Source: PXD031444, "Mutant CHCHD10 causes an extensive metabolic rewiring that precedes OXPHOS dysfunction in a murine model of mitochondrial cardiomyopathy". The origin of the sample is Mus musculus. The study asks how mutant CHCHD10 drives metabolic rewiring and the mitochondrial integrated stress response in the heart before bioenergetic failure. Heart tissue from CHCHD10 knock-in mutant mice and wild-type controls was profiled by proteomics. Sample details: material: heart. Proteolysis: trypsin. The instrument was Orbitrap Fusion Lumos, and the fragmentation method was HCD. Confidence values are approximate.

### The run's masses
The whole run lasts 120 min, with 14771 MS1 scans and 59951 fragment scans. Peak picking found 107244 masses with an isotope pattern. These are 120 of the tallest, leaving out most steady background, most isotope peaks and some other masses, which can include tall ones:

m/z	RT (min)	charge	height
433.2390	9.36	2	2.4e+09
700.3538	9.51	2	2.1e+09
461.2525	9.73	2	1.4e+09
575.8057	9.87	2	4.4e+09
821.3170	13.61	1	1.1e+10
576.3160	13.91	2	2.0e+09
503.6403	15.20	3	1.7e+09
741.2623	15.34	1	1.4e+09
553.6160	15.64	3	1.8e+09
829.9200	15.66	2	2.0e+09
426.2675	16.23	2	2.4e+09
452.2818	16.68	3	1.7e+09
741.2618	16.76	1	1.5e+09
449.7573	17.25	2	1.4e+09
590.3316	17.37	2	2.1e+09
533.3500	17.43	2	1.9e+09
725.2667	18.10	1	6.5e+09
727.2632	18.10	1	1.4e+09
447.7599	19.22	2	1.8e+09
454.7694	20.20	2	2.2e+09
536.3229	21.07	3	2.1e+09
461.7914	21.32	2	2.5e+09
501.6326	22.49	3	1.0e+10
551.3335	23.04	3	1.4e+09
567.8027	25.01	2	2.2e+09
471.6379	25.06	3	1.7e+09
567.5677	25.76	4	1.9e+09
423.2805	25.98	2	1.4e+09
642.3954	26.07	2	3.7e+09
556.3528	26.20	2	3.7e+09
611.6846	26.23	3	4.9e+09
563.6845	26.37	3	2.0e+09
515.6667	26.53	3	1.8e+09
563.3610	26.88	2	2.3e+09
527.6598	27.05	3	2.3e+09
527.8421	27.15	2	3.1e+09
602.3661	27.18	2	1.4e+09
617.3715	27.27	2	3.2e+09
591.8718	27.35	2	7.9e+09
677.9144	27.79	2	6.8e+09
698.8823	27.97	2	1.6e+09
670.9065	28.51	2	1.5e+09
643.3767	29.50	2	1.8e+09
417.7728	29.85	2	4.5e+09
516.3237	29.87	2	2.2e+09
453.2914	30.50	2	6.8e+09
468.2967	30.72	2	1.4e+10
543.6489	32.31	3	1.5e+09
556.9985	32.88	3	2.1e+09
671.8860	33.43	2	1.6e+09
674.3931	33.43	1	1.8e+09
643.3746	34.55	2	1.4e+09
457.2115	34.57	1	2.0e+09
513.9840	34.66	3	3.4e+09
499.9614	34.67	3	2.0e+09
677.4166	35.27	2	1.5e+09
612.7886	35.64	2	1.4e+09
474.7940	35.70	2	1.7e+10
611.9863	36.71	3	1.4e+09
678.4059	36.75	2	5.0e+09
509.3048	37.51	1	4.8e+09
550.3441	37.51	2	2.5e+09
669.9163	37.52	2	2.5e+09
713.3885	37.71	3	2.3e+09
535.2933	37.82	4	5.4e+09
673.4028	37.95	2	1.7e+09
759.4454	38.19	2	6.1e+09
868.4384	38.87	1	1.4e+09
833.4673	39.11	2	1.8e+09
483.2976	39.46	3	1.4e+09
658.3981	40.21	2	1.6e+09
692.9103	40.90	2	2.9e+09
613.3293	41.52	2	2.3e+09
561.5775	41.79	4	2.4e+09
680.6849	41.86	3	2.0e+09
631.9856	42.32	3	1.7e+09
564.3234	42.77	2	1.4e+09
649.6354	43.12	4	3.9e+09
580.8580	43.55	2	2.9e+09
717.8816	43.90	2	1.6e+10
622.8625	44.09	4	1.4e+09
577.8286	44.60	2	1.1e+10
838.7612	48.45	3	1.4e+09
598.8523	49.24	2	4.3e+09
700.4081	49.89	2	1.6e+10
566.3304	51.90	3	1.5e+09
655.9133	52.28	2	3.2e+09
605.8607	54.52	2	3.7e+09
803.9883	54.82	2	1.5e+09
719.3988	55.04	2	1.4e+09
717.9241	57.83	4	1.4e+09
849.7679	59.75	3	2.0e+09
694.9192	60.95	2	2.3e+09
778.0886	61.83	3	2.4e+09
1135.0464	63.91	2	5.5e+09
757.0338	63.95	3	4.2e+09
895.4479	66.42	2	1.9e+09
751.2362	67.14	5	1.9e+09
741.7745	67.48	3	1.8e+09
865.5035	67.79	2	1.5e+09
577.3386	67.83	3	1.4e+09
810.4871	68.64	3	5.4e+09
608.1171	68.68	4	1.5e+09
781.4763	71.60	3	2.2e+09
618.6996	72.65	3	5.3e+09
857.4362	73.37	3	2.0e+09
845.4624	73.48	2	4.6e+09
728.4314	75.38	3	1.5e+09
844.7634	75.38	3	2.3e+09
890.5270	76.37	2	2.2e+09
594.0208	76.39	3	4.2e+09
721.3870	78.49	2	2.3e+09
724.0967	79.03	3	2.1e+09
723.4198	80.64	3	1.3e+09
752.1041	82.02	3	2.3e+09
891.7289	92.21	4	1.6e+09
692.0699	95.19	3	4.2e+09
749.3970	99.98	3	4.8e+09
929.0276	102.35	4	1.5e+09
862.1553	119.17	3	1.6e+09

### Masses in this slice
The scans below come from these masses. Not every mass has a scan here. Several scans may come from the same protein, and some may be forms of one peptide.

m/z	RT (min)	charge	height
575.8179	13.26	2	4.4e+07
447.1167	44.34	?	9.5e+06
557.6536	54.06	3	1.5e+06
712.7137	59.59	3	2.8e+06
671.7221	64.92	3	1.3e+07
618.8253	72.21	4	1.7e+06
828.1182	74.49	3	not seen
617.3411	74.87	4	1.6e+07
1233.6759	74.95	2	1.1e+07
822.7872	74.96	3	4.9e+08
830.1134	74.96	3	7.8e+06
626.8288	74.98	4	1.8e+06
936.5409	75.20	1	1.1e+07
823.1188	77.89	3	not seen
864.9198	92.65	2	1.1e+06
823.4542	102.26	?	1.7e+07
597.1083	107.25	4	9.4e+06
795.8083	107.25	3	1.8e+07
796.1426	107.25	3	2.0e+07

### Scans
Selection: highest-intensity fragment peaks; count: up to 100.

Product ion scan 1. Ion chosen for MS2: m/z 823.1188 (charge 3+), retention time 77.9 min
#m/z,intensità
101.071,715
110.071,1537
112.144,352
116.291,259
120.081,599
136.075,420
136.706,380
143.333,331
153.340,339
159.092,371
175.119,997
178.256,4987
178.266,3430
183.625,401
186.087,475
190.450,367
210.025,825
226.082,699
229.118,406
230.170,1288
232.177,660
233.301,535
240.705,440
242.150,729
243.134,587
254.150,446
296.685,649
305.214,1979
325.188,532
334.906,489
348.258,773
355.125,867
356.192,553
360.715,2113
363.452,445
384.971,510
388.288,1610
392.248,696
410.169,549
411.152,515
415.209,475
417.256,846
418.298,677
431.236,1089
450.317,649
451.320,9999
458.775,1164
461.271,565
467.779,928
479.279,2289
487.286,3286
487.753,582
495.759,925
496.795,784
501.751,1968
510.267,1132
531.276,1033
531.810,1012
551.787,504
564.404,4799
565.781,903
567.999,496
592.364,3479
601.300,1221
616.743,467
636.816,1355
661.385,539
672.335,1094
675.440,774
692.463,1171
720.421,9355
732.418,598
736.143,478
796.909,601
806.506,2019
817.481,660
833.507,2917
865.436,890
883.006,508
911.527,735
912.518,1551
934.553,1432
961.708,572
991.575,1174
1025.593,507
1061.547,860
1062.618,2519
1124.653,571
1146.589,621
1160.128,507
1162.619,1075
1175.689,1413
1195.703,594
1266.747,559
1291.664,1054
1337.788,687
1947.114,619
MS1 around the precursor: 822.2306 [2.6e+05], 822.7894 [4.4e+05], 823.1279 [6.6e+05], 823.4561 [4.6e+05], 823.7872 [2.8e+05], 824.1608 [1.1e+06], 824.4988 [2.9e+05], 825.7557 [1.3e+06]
Fragment matches: 175.12 -> y1 | 912.52 -> y8 | 1025.59 -> y9 | 1124.65 -> y10 | 1195.70 -> y11 | 1266.75 -> y12 | 1337.79 -> y13 | 865.44 -> b5 | 501.75 -> b6(2+) | 565.78 -> b7(2+) | 601.30 -> b8(2+) | 636.82 -> b9(2+) | 672.34 -> b10(2+) | 101.07 -> imm(Q) | 110.07 -> imm(H) | 136.08 -> imm(Y) | 305.21 -> intact tag
Best hit: [+304.2071]-NYPEGHQAAAVLPVLDLAQ[+0.9840]R (prob. 0.75)
Protein: NADH dehydrogenase [ubiquinone] flavoprotein 2, mitochondrial (Ndufv2, Q9D6J6), if the peptide is right

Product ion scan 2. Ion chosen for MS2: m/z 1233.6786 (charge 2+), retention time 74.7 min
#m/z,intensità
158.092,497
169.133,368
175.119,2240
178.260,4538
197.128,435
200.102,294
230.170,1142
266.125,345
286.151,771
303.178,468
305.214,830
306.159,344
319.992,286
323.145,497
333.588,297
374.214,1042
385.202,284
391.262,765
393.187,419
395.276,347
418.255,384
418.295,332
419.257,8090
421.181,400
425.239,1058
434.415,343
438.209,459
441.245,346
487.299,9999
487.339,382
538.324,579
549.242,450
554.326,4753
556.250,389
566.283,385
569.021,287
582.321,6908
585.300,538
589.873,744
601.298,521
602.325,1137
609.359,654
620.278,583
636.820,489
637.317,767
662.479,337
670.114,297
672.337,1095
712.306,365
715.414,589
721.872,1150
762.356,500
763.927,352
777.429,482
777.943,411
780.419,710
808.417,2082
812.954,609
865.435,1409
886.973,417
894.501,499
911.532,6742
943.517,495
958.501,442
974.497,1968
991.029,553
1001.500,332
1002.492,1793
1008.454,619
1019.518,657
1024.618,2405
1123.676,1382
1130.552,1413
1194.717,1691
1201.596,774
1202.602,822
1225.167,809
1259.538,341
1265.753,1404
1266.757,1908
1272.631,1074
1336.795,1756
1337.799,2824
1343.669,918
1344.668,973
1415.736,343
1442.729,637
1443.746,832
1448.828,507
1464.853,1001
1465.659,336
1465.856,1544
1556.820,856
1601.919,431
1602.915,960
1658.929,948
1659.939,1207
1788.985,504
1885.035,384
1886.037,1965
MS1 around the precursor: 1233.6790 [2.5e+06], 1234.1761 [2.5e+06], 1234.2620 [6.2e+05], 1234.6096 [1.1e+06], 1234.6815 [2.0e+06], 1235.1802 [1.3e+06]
Fragment matches: 175.12 -> y1 | 303.18 -> y2 | 374.21 -> y3 | 487.30 -> y4 | 602.33 -> y5 | 715.41 -> y6 | 911.53 -> y8 | 1024.62 -> y9 | 1123.68 -> y10 | 1194.72 -> y11 | 1265.75 -> y12 | 1336.80 -> y13 | 1464.85 -> y14 | 1601.92 -> y15 | 1658.93 -> y16 | 894.50 -> y17(2+) | 1885.04 -> y18 | 419.26 -> b1 | 582.32 -> b2 | 808.42 -> b4 | 865.44 -> b5 | 1002.49 -> b6 | 1130.55 -> b7 | 1201.60 -> b8 | 1272.63 -> b9 | 1343.67 -> b10 | 672.34 -> b10(2+) | 1442.73 -> b11 | 721.87 -> b11(2+) | 158.09 -> y1-17 | 286.15 -> y2-17 | 585.30 -> y5-17 | 391.26 -> a1 | 554.33 -> a2 | 780.42 -> a4 | 974.50 -> a6 | 1225.17 -> p-17(2+) | 169.13 -> int PV-28 | 197.13 -> int PV | 200.10 -> int QA | 266.13 -> int HQ | 323.15 -> int GHQ | 421.18 -> int PEGH | 425.24 -> int PVLD | 538.32 -> int PVLDL | 549.24 -> int PEGHQ | 609.36 -> int PVLDLA | 620.28 -> int PEGHQA | 305.21 -> intact tag | 1202.60 -> b8+i | 1266.76 -> y12+i | 1337.80 -> y13+i | 1344.67 -> b10+i | 1465.86 -> y14+i | 1659.94 -> y16+i
Best hit: [+304.2071]-NYPEGHQAAAVLPVLDLAQR (prob. 0.99)
Protein: NADH dehydrogenase [ubiquinone] flavoprotein 2, mitochondrial (Ndufv2, Q9D6J6)

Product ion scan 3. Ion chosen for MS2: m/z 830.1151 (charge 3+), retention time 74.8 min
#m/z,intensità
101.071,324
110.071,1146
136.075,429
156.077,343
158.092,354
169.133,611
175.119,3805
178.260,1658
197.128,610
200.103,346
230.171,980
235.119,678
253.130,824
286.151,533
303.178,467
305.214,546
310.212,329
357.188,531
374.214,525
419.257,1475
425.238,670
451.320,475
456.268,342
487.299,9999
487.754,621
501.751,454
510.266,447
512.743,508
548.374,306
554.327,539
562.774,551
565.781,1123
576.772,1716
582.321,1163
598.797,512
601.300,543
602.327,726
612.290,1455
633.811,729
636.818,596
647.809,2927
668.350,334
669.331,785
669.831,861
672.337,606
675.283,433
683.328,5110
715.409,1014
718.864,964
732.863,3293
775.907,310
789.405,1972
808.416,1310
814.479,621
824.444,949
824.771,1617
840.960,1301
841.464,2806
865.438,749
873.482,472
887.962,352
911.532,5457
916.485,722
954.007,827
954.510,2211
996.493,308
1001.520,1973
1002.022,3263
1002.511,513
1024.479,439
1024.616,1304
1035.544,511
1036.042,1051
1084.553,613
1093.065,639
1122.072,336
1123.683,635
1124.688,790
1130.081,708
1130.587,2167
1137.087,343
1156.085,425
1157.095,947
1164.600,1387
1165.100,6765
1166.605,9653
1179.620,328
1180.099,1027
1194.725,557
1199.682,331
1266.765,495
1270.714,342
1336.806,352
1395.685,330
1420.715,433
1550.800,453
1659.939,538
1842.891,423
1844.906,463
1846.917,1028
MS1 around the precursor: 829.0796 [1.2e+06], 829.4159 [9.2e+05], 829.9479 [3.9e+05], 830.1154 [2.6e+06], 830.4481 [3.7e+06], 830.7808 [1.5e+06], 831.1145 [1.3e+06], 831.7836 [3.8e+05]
Fragment matches: none
Best hit: none found

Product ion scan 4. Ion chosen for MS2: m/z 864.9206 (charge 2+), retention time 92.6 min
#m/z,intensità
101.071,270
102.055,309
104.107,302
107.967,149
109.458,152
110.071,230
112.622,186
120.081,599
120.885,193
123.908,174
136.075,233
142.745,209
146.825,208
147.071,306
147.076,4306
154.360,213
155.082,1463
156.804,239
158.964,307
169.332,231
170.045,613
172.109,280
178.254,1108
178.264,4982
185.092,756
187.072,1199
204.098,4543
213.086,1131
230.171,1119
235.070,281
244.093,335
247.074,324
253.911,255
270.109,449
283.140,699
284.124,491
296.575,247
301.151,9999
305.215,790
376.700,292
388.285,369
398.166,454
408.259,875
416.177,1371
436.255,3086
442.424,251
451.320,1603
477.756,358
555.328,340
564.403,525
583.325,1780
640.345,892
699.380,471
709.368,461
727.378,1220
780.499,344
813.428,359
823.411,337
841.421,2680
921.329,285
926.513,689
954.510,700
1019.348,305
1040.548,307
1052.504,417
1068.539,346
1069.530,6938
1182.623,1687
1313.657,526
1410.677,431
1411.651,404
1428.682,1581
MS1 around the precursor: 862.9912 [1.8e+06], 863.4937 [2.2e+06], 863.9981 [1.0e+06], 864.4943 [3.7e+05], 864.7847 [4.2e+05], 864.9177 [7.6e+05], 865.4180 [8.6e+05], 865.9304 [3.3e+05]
Fragment matches: 147.08 -> y1 | 204.10 -> y2 | 301.15 -> y3 | 416.18 -> y4 | 436.26 -> b1 | 583.33 -> b2 | 640.35 -> b3 | 727.38 -> b4 | 841.42 -> b5 | 954.51 -> b6 | 1069.53 -> b7 | 1182.62 -> b8 | 1313.66 -> b9 | 1428.68 -> b10 | 187.07 -> y2-17 | 283.14 -> y3-18 | 284.12 -> y3-17 | 398.17 -> y4-18 | 709.37 -> b4-18 | 823.41 -> b5-18 | 1052.50 -> b7-17 | 1410.68 -> b10-18 | 1411.65 -> b10-17 | 408.26 -> a1 | 555.33 -> a2 | 699.38 -> a4 | 813.43 -> a5 | 926.51 -> a6 | 155.08 -> int PG | 185.09 -> int DP-28 | 213.09 -> int DP | 247.07 -> int MD | 270.11 -> int DPG | 101.07 -> imm(Q) | 120.08 -> imm(F) | 305.22 -> intact tag
Best hit: [+304.2071]-MFGSNLDLMDPGQ (prob. 0.99)
Protein: cAMP-dependent protein kinase type II-alpha regulatory subunit (Prkar2a, P12367)

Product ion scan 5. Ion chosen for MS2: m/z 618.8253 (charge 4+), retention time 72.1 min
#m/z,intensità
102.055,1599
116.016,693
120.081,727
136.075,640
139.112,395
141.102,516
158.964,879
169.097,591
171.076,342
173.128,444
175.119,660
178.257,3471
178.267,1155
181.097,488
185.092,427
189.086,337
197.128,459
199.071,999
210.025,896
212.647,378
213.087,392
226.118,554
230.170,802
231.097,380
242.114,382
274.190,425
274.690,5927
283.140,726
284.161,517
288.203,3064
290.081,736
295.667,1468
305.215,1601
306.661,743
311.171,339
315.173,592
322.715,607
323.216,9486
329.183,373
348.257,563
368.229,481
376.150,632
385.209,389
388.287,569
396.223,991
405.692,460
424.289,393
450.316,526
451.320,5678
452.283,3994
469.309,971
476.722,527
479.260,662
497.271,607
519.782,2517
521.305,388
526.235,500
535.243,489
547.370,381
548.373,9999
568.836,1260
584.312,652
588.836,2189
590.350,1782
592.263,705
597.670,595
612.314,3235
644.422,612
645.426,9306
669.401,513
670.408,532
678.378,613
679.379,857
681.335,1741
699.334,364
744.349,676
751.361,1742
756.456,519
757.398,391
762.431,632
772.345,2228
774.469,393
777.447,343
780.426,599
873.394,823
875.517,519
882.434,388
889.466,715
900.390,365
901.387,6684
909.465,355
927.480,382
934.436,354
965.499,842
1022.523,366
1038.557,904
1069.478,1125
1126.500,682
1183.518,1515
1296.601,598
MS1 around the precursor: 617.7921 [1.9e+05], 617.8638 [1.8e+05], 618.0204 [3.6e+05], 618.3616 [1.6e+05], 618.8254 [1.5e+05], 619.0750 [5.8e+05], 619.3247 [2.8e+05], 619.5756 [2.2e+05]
Fragment matches: 451.32 -> y1 | 548.37 -> y2 | 274.69 -> y2(2+) | 645.43 -> y3 | 323.22 -> y3(2+) | 774.47 -> y4 | 875.52 -> y5 | 452.28 -> b1 | 612.31 -> b2 | 772.35 -> b3 | 901.39 -> b4 | 1069.48 -> b6 | 1126.50 -> b7 | 1183.52 -> b8 | 1296.60 -> b9 | 756.46 -> y4-18 | 777.45 -> y13-18(2+) | 424.29 -> a1 | 744.35 -> a3 | 873.39 -> a4 | 141.10 -> int PA-28 | 169.10 -> int PA | 171.08 -> int TS-18 | 189.09 -> int TS | 213.09 -> int TE-18 | 226.12 -> int PAG | 231.10 -> int TE | 283.14 -> int PAGG | 290.08 -> int C[+57.0215]E | 329.18 -> int GGLT | 396.22 -> int PAGGL | 497.27 -> int PAGGLT | 102.06 -> imm(E) | 120.08 -> imm(F) | 305.22 -> intact tag
Best hit: [+304.2071]-FC[+57.0215]C[+57.0215]EPAGGLTSLTEPPK[+304.2071] (prob. 0.99)
Protein: NADH dehydrogenase [ubiquinone] flavoprotein 2, mitochondrial (Ndufv2, Q9D6J6)

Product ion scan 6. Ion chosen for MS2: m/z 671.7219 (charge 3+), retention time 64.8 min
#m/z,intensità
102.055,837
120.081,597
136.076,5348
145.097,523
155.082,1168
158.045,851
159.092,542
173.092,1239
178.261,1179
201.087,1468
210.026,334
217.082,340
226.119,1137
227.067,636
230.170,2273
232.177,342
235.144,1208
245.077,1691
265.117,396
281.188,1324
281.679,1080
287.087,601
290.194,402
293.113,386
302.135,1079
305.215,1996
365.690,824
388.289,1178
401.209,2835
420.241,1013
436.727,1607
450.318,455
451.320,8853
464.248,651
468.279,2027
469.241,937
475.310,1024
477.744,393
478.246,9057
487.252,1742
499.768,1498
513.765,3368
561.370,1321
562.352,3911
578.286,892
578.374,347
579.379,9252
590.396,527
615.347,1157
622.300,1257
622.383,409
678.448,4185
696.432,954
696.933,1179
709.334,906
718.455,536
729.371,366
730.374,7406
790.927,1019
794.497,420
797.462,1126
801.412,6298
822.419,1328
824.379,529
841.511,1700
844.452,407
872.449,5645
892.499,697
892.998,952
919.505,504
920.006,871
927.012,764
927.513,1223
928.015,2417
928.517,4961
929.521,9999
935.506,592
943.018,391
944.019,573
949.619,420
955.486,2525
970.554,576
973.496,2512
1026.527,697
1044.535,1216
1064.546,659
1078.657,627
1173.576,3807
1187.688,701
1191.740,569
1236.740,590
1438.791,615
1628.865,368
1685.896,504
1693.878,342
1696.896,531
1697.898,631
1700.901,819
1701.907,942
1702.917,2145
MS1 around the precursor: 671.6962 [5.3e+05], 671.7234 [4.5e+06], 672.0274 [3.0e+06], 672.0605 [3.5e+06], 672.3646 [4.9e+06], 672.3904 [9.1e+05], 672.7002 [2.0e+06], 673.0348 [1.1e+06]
Fragment matches: 451.32 -> y1 | 949.62 -> y5 | 475.31 -> y5(2+) | 1078.66 -> y6 | 1191.74 -> y7 | 696.43 -> y9(2+) | 797.46 -> y11(2+) | 420.24 -> b1 | 622.30 -> b3 | 709.33 -> b4 | 822.42 -> b5 | 935.51 -> b6 | 1064.55 -> b7 | 590.40 -> y2-17 | 718.46 -> y3-17 | 102.06 -> imm(E) | 305.22 -> intact tag | 696.93 -> y9(2+)+i
Best hit: [+304.2071]-DSDSILETLQRK[+304.2071] (prob. 0.45) / [+304.2071]-DSDSILETLRQK[+304.2071] (prob. 0.45)
Protein: NADH dehydrogenase [ubiquinone] flavoprotein 2, mitochondrial (Ndufv2, Q9D6J6), if the peptide is right
Likely interfering peptide: [+304.2071]-YFDAATAEYVQK[+304.2071], 3+, precursor 672.03. Ions: 579.38 -> y2 | 615.35 -> b2 | 678.45 -> y3 | 730.37 -> b3 | 801.41 -> b4 | 841.51 -> y4 | 872.45 -> b5 | 970.55 -> y5 | 973.50 -> b6 | 1044.54 -> b7 | 1173.58 -> b8

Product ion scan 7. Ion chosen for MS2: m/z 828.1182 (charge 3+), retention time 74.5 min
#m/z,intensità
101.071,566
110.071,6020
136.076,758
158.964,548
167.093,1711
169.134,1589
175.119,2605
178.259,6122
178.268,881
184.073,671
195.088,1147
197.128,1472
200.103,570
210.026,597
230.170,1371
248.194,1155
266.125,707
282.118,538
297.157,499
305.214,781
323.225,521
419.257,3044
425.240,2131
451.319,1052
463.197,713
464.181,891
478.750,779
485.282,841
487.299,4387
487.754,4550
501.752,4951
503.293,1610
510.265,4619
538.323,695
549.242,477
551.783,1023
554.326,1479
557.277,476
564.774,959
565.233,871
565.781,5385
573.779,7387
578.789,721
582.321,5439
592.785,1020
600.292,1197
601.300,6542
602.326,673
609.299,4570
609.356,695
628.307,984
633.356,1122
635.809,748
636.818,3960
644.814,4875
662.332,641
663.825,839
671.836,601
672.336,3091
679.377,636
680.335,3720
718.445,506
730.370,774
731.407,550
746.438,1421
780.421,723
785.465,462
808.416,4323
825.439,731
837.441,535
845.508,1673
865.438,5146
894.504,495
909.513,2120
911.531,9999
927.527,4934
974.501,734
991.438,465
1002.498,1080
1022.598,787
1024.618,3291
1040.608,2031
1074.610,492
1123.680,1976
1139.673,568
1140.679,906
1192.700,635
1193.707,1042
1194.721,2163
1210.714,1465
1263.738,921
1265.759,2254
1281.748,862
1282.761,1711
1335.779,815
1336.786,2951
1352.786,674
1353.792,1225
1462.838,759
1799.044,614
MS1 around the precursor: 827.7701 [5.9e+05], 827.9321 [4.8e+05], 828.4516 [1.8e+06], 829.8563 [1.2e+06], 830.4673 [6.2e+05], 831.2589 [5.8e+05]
Fragment matches: 175.12 -> y1 | 487.30 -> y4 | 602.33 -> y5 | 927.53 -> y8 | 1040.61 -> y9 | 1139.67 -> y10 | 1210.71 -> y11 | 1281.75 -> y12 | 1352.79 -> y13 | 419.26 -> b1 | 582.32 -> b2 | 679.38 -> b3 | 808.42 -> b4 | 865.44 -> b5 | 1002.50 -> b6 | 501.75 -> b6(2+) | 565.78 -> b7(2+) | 601.30 -> b8(2+) | 636.82 -> b9(2+) | 672.34 -> b10(2+) | 909.51 -> y8-18 | 1022.60 -> y9-18 | 1192.70 -> y11-18 | 1263.74 -> y12-18 | 1462.84 -> y14-18 | 592.79 -> b8-17(2+) | 628.31 -> b9-17(2+) | 663.83 -> b10-17(2+) | 554.33 -> a2 | 780.42 -> a4 | 837.44 -> a5 | 974.50 -> a6 | 167.09 -> int GH-28 | 195.09 -> int GH | 200.10 -> int QA | 266.13 -> int HQ | 549.24 -> int PEGHQ | 101.07 -> imm(Q) | 110.07 -> imm(H) | 136.08 -> imm(Y) | 305.21 -> intact tag
Best hit: [+304.2071]-NYPEGHQAAAVLP[+15.9949]VLDLAQR (prob. 0.40)
Protein: NADH dehydrogenase [ubiquinone] flavoprotein 2, mitochondrial (Ndufv2, Q9D6J6), if the peptide is right

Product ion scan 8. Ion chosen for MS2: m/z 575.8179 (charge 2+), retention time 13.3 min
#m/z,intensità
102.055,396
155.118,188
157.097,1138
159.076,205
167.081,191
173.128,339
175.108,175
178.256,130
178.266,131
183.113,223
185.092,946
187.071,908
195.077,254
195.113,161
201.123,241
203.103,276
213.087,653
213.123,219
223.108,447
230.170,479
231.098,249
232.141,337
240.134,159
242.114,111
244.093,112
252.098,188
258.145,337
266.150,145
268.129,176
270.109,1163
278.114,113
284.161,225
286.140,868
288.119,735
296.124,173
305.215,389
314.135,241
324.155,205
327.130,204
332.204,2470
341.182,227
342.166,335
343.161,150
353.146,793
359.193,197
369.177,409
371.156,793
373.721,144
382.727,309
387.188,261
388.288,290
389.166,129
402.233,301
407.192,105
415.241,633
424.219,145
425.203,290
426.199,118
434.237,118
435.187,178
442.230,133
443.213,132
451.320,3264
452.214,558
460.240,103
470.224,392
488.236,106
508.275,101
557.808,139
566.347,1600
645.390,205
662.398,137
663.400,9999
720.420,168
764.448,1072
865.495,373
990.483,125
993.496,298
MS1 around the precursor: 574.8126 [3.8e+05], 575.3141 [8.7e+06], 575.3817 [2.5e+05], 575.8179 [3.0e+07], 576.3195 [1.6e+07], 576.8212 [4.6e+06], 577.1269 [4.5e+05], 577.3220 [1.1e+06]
Fragment matches: 451.32 -> y1 | 566.35 -> y2 | 663.40 -> y3 | 764.45 -> y4 | 382.73 -> y4(2+) | 865.50 -> y5 | 157.10 -> b2 | 286.14 -> b3 | 387.19 -> b4 | 488.24 -> b5 | 645.39 -> y3-18 | 373.72 -> y4-18(2+) | 268.13 -> b3-18 | 369.18 -> b4-18 | 470.22 -> b5-18 | 258.15 -> a3 | 359.19 -> a4 | 460.24 -> a5 | 159.08 -> int GE-28 | 175.11 -> int TT-28 | 185.09 -> int PD-28 | 187.07 -> int GE | 203.10 -> int TT | 213.09 -> int PD | 231.10 -> int ET | 270.11 -> int GET-18 | 288.12 -> int GET | 296.12 -> int TPD-18 | 314.14 -> int TPD | 389.17 -> int GETT | 102.06 -> imm(E) | 305.22 -> intact tag
Best hit: VGETTPDK[+304.2071] (prob. 0.99)
Protein: NADH dehydrogenase [ubiquinone] flavoprotein 2, mitochondrial (Ndufv2, Q9D6J6)

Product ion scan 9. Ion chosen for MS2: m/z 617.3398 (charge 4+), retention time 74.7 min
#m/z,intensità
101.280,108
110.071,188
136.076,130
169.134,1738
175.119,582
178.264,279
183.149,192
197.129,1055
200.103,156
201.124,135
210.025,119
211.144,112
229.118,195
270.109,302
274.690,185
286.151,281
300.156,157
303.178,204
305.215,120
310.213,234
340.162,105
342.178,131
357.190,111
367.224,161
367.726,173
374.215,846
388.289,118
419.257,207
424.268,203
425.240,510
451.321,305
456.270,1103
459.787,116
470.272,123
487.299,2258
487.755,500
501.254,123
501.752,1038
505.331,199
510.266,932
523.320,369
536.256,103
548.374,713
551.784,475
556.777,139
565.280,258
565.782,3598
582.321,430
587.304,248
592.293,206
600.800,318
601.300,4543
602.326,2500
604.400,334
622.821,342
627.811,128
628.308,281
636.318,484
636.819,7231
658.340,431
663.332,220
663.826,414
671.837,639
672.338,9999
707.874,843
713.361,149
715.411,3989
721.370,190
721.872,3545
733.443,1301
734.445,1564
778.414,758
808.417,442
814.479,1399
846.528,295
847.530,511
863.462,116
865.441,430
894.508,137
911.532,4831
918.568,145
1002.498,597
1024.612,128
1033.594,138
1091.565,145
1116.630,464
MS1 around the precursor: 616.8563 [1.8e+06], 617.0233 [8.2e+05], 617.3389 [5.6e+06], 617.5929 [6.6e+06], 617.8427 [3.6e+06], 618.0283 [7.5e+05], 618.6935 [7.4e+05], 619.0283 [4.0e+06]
Same neutral mass as scan 2, in a different charge state and at about the same time. Shared peaks include that scan's y1, y2, y3, y4, y5, y6, y8 and y9.
Fragment matches: 175.12 -> y1 | 303.18 -> y2 | 374.22 -> y3 | 487.30 -> y4 | 602.33 -> y5 | 715.41 -> y6 | 814.48 -> y7 | 911.53 -> y8 | 456.27 -> y8(2+) | 1024.61 -> y9 | 419.26 -> b1 | 582.32 -> b2 | 808.42 -> b4 | 865.44 -> b5 | 1002.50 -> b6 | 501.75 -> b6(2+) | 565.78 -> b7(2+) | 601.30 -> b8(2+) | 636.82 -> b9(2+) | 672.34 -> b10(2+) | 721.87 -> b11(2+) | 778.41 -> b12(2+) | 286.15 -> y2-17 | 357.19 -> y3-17 | 470.27 -> y4-17 | 556.78 -> b7-18(2+) | 592.29 -> b8-18(2+) | 627.81 -> b9-18(2+) | 628.31 -> b9-17(2+) | 663.33 -> b10-18(2+) | 663.83 -> b10-17(2+) | 713.36 -> b11-17(2+) | 169.13 -> int PV-28 | 183.15 -> int LP-28 | 197.13 -> int PV | 200.10 -> int QA | 201.12 -> int LD-28 | 211.14 -> int LP | 229.12 -> int LD | 300.16 -> int DLA | 310.21 -> int VLP | 342.18 -> int QAAA | 425.24 -> int PVLD | 110.07 -> imm(H) | 136.08 -> imm(Y) | 305.22 -> intact tag
Best hit: [+304.2071]-NYPEGHQAAAVLPVLDLAQR (prob. 0.99)
Protein: NADH dehydrogenase [ubiquinone] flavoprotein 2, mitochondrial (Ndufv2, Q9D6J6)

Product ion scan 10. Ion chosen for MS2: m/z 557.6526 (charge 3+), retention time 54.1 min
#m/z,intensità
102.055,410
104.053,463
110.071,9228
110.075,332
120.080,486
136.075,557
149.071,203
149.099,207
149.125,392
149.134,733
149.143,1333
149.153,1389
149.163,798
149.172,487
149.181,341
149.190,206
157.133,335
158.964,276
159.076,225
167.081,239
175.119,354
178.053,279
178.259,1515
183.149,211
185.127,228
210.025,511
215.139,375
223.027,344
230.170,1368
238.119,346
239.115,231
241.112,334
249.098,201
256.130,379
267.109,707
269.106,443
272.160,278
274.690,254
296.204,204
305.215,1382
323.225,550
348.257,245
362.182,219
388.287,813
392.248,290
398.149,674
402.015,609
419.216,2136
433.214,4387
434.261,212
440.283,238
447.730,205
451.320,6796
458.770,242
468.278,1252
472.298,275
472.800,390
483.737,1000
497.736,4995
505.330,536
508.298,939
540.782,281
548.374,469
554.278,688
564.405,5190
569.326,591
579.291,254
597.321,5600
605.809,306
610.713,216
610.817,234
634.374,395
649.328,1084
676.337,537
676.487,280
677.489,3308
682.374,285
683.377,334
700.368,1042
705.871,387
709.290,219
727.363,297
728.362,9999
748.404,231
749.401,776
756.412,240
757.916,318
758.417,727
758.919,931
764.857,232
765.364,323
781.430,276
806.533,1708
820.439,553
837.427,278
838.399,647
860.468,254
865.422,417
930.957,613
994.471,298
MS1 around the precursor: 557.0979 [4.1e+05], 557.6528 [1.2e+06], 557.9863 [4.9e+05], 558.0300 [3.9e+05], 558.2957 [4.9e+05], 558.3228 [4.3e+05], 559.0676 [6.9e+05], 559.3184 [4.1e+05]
Fragment matches: 451.32 -> y1 | 564.41 -> y2 | 677.49 -> y3 | 806.53 -> y4 | 472.30 -> y5(2+) | 468.28 -> b1 | 597.32 -> b2 | 728.36 -> b3 | 865.42 -> b4 | 433.21 -> b4(2+) | 994.47 -> b5 | 497.74 -> b5(2+) | 554.28 -> b6(2+) | 610.82 -> b7(2+) | 440.28 -> a1 | 569.33 -> a2 | 700.37 -> a3 | 837.43 -> a4 | 239.12 -> int HE-28 | 241.11 -> int MH-28 | 249.10 -> int HE-18 | 267.11 -> int HE | 269.11 -> int MH | 398.15 -> int EMH | 102.06 -> imm(E) | 104.05 -> imm(M) | 110.07 -> imm(H) | 136.08 -> imm(Y) | 305.22 -> intact tag
Best hit: [+304.2071]-YEMHELLK[+304.2071] (prob. 0.99)
Protein: Protein Z-dependent protease inhibitor (Serpina10, Q8R121)

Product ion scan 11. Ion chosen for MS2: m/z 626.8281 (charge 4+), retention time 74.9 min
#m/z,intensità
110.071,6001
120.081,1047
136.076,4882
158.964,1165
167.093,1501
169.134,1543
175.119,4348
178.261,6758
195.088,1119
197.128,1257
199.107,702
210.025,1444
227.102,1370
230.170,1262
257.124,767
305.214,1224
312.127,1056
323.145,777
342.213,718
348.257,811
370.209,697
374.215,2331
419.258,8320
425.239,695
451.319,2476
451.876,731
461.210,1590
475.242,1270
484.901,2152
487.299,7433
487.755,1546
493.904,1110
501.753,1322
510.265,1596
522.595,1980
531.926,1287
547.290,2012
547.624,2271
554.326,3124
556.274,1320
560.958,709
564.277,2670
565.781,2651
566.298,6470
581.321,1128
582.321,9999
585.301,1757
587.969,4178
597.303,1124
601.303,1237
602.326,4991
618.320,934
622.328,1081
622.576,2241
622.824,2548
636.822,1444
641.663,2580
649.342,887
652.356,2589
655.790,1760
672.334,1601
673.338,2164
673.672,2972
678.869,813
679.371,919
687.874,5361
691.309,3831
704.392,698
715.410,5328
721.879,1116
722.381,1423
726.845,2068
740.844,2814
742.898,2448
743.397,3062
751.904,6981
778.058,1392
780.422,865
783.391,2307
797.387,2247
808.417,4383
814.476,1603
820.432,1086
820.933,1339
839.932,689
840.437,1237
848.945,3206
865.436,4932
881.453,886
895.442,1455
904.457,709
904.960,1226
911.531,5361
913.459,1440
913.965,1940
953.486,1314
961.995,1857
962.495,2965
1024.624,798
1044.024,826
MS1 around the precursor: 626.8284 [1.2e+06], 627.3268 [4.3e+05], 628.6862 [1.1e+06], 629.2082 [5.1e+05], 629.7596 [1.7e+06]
Fragment matches: none
Best hit: unknown

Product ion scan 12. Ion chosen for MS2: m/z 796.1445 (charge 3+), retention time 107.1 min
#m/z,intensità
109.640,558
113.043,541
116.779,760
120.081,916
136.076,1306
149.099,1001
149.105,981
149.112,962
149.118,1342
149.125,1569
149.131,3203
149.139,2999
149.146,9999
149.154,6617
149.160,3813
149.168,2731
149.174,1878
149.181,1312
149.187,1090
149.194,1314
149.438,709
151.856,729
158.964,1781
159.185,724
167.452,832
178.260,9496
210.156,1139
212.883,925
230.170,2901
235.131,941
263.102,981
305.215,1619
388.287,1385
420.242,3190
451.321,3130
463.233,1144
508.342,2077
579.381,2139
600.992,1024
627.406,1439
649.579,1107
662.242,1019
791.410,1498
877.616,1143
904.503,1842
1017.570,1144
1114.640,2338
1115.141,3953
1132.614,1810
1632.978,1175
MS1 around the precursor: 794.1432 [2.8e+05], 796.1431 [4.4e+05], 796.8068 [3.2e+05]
Fragment matches: 451.32 -> y1 | 508.34 -> y2 | 579.38 -> y3 | 627.41 -> y6(2+) | 420.24 -> b1 | 791.41 -> b4 | 904.50 -> b5 | 1017.57 -> b6 | 1132.61 -> b7 | 305.22 -> intact tag
Best hit: [+304.2071]-DIEEIIDELK[+304.2071]AGK[+304.2071] picked at isotope +1 (prob. 0.99)
Protein: NADH dehydrogenase [ubiquinone] flavoprotein 2, mitochondrial (Ndufv2, Q9D6J6)

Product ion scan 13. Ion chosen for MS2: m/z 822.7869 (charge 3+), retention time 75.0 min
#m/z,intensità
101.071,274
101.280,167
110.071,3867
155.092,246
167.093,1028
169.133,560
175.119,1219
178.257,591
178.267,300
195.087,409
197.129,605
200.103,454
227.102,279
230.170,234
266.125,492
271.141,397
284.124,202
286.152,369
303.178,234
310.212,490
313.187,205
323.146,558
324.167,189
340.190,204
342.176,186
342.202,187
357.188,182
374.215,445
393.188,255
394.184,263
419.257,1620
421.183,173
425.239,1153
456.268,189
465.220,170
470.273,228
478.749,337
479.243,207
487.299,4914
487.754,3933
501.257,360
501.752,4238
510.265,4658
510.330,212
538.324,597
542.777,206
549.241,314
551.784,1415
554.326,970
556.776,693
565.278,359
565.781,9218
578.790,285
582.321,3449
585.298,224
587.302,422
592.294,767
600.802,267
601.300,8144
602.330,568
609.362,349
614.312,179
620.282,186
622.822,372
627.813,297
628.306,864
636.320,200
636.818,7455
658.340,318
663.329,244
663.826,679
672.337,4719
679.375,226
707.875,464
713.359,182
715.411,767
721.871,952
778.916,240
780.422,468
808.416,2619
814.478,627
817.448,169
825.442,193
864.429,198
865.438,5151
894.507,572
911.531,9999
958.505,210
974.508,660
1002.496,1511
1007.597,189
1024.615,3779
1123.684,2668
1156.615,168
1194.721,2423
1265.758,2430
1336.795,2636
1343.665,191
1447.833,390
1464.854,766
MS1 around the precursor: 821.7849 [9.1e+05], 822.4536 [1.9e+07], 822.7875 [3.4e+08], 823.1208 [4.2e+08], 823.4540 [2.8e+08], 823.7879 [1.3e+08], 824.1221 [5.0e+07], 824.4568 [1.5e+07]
Same neutral mass as scan 2, in a different charge state and at about the same time. Shared peaks include scan 2's y6, y8, y9, y10, y11, y12, y13 and y14.
Fragment matches: 175.12 -> y1 | 303.18 -> y2 | 374.22 -> y3 | 487.30 -> y4 | 602.33 -> y5 | 715.41 -> y6 | 814.48 -> y7 | 911.53 -> y8 | 456.27 -> y8(2+) | 1024.62 -> y9 | 1123.68 -> y10 | 1194.72 -> y11 | 1265.76 -> y12 | 1336.80 -> y13 | 1464.85 -> y14 | 419.26 -> b1 | 582.32 -> b2 | 679.38 -> b3 | 808.42 -> b4 | 865.44 -> b5 | 1002.50 -> b6 | 501.75 -> b6(2+) | 565.78 -> b7(2+) | 601.30 -> b8(2+) | 636.82 -> b9(2+) | 1343.67 -> b10 | 672.34 -> b10(2+) | 721.87 -> b11(2+) | 286.15 -> y2-17 | 357.19 -> y3-17 | 470.27 -> y4-17 | 585.30 -> y5-17 | 1007.60 -> y9-17 | 1447.83 -> y14-17 | 556.78 -> b7-18(2+) | 592.29 -> b8-18(2+) | 627.81 -> b9-18(2+) | 628.31 -> b9-17(2+) | 663.33 -> b10-18(2+) | 663.83 -> b10-17(2+) | 713.36 -> b11-17(2+) | 554.33 -> a2 | 780.42 -> a4 | 974.51 -> a6 | 167.09 -> int GH-28 | 169.13 -> int PV-28 | 195.09 -> int GH | 197.13 -> int PV | 200.10 -> int QA | 227.10 -> int PE | 266.13 -> int HQ | 271.14 -> int QAA | 284.12 -> int PEG | 310.21 -> int VLP | 313.19 -> int LAQ | 323.15 -> int GHQ | 342.18 -> int QAAA | 342.20 -> int LDL | 394.18 -> int GHQA | 421.18 -> int PEGH | 425.24 -> int PVLD | 538.32 -> int PVLDL | 549.24 -> int PEGHQ | 609.36 -> int PVLDLA | 620.28 -> int PEGHQA | 101.07 -> imm(Q) | 110.07 -> imm(H)
Best hit: [+304.2071]-NYPEGHQAAAVLPVLDLAQR (prob. 0.99)
Protein: NADH dehydrogenase [ubiquinone] flavoprotein 2, mitochondrial (Ndufv2, Q9D6J6)

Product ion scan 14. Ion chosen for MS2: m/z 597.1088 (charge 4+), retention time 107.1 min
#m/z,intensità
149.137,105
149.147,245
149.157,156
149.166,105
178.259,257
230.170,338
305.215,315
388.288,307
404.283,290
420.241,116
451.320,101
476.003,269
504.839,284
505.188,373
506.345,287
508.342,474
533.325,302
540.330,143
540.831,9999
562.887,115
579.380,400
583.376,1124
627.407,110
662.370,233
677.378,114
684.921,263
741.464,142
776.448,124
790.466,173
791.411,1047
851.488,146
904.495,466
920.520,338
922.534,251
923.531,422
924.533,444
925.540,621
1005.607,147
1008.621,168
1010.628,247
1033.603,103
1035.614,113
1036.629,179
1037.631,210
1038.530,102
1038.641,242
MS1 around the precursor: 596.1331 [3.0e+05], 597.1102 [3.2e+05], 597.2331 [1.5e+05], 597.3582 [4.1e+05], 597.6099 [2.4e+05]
Fragment matches: 451.32 -> y1 | 508.34 -> y2 | 579.38 -> y3 | 506.35 -> y4(2+) | 562.89 -> y5(2+) | 627.41 -> y6(2+) | 684.92 -> y7(2+) | 741.46 -> y8(2+) | 420.24 -> b1 | 533.33 -> b2 | 662.37 -> b3 | 791.41 -> b4 | 904.50 -> b5 | 305.22 -> intact tag
Best hit: [+304.2071]-DIEEIIDELK[+304.2071]AGK[+304.2071] (prob. 0.99)
Protein: NADH dehydrogenase [ubiquinone] flavoprotein 2, mitochondrial (Ndufv2, Q9D6J6)

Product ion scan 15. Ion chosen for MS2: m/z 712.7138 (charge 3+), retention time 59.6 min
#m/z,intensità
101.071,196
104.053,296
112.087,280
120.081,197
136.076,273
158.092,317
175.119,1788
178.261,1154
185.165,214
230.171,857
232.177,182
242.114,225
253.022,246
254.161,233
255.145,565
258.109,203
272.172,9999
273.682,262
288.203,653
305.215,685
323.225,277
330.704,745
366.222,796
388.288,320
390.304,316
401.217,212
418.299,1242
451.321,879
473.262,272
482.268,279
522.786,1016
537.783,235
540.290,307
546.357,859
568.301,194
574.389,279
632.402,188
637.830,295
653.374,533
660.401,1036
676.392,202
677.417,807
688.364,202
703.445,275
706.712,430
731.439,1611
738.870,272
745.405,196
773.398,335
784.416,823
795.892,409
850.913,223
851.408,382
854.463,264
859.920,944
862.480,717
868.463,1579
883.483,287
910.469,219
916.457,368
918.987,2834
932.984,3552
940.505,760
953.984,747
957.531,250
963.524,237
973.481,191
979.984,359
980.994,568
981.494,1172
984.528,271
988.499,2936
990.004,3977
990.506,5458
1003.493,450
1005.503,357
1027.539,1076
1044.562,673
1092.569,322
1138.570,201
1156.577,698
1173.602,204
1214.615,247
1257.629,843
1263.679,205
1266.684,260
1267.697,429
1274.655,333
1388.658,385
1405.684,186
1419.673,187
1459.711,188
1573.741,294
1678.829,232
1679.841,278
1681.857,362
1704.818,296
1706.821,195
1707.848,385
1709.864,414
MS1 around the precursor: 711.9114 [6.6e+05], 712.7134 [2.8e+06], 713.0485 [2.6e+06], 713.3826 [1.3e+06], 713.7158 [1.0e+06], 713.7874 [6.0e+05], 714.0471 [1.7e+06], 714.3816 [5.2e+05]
Fragment matches: 175.12 -> y1 | 272.17 -> y2 | 401.22 -> y3 | 957.53 -> y8 | 1044.56 -> y9 | 522.79 -> y9(2+) | 1173.60 -> y10 | 1274.66 -> y11 | 637.83 -> y11(2+) | 1405.68 -> y12 | 738.87 -> y13(2+) | 795.89 -> y14(2+) | 859.92 -> y15(2+) | 418.30 -> b1 | 546.36 -> b2 | 660.40 -> b3 | 731.44 -> b4 | 862.48 -> b5 | 963.52 -> b6 | 1092.57 -> b7 | 868.46 -> b13(2+) | 932.98 -> b14(2+) | 158.09 -> y1-17 | 254.16 -> y2-18 | 255.15 -> y2-17 | 540.29 -> y4-17 | 653.37 -> y5-17 | 784.42 -> y6-17 | 883.48 -> y7-17 | 940.51 -> y8-17 | 1027.54 -> y9-17 | 1156.58 -> y10-17 | 1257.63 -> y11-17 | 1388.66 -> y12-17 | 1459.71 -> y13-17 | 1573.74 -> y14-17 | 850.91 -> y15-18(2+) | 851.41 -> y15-17(2+) | 390.30 -> a1 | 632.40 -> a3 | 703.45 -> a4 | 706.71 -> p-18(3+) | 101.07 -> imm(Q) | 104.05 -> imm(M) | 112.09 -> imm(R-17) | 305.22 -> intact tag
Best hit: [+304.2071]-LQNAMTESGVMLREPR (prob. 0.99)
Protein: Large ribosomal subunit protein uL18m (Mrpl18, Q9CQL5)

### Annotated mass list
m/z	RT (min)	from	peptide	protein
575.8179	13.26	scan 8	VGETTPDK[+304.2071]	Ndufv2
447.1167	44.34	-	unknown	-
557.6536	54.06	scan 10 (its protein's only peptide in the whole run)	[+304.2071]-YEMHELLK[+304.2071]	Serpina10 (rests on one peptide)
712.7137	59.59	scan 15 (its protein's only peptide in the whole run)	[+304.2071]-LQNAMTESGVMLREPR	Mrpl18 (rests on one peptide)
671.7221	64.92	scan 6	[+304.2071]-DSDSILETLQRK[+304.2071] (only a guess)	Ndufv2, if the peptide is right
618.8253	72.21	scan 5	[+304.2071]-FC[+57.0215]C[+57.0215]EPAGGLTSLTEPPK[+304.2071]	Ndufv2
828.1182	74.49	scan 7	[+304.2071]-NYPEGHQAAAVLP[+15.9949]VLDLAQR (only a guess)	Ndufv2, if the peptide is right
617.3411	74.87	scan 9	[+304.2071]-NYPEGHQAAAVLPVLDLAQR	Ndufv2
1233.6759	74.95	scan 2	[+304.2071]-NYPEGHQAAAVLPVLDLAQR	Ndufv2
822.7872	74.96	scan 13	[+304.2071]-NYPEGHQAAAVLPVLDLAQR	Ndufv2
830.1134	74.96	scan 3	unknown	-
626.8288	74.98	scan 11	unknown	-
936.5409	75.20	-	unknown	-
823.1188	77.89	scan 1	[+304.2071]-NYPEGHQAAAVLPVLDLAQ[+0.9840]R (uncertain)	Ndufv2, if the peptide is right
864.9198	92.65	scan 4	[+304.2071]-MFGSNLDLMDPGQ	Prkar2a
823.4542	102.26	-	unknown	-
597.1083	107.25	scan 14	[+304.2071]-DIEEIIDELK[+304.2071]AGK[+304.2071]	Ndufv2
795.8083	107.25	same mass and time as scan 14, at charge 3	[+304.2071]-DIEEIIDELK[+304.2071]AGK[+304.2071]	Ndufv2
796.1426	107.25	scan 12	[+304.2071]-DIEEIIDELK[+304.2071]AGK[+304.2071] picked at isotope +1	Ndufv2

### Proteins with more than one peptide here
- Scans 2, 5, 8, 9, 12, 13 and 14: 4 peptides of NADH dehydrogenase [ubiquinone] flavoprotein 2, mitochondrial (Ndufv2, Q9D6J6). These scans cover residues 68-87, 159-166, 199-211 and 222-238 of its 248 residues. Scans 1, 6 and 7 may belong here too.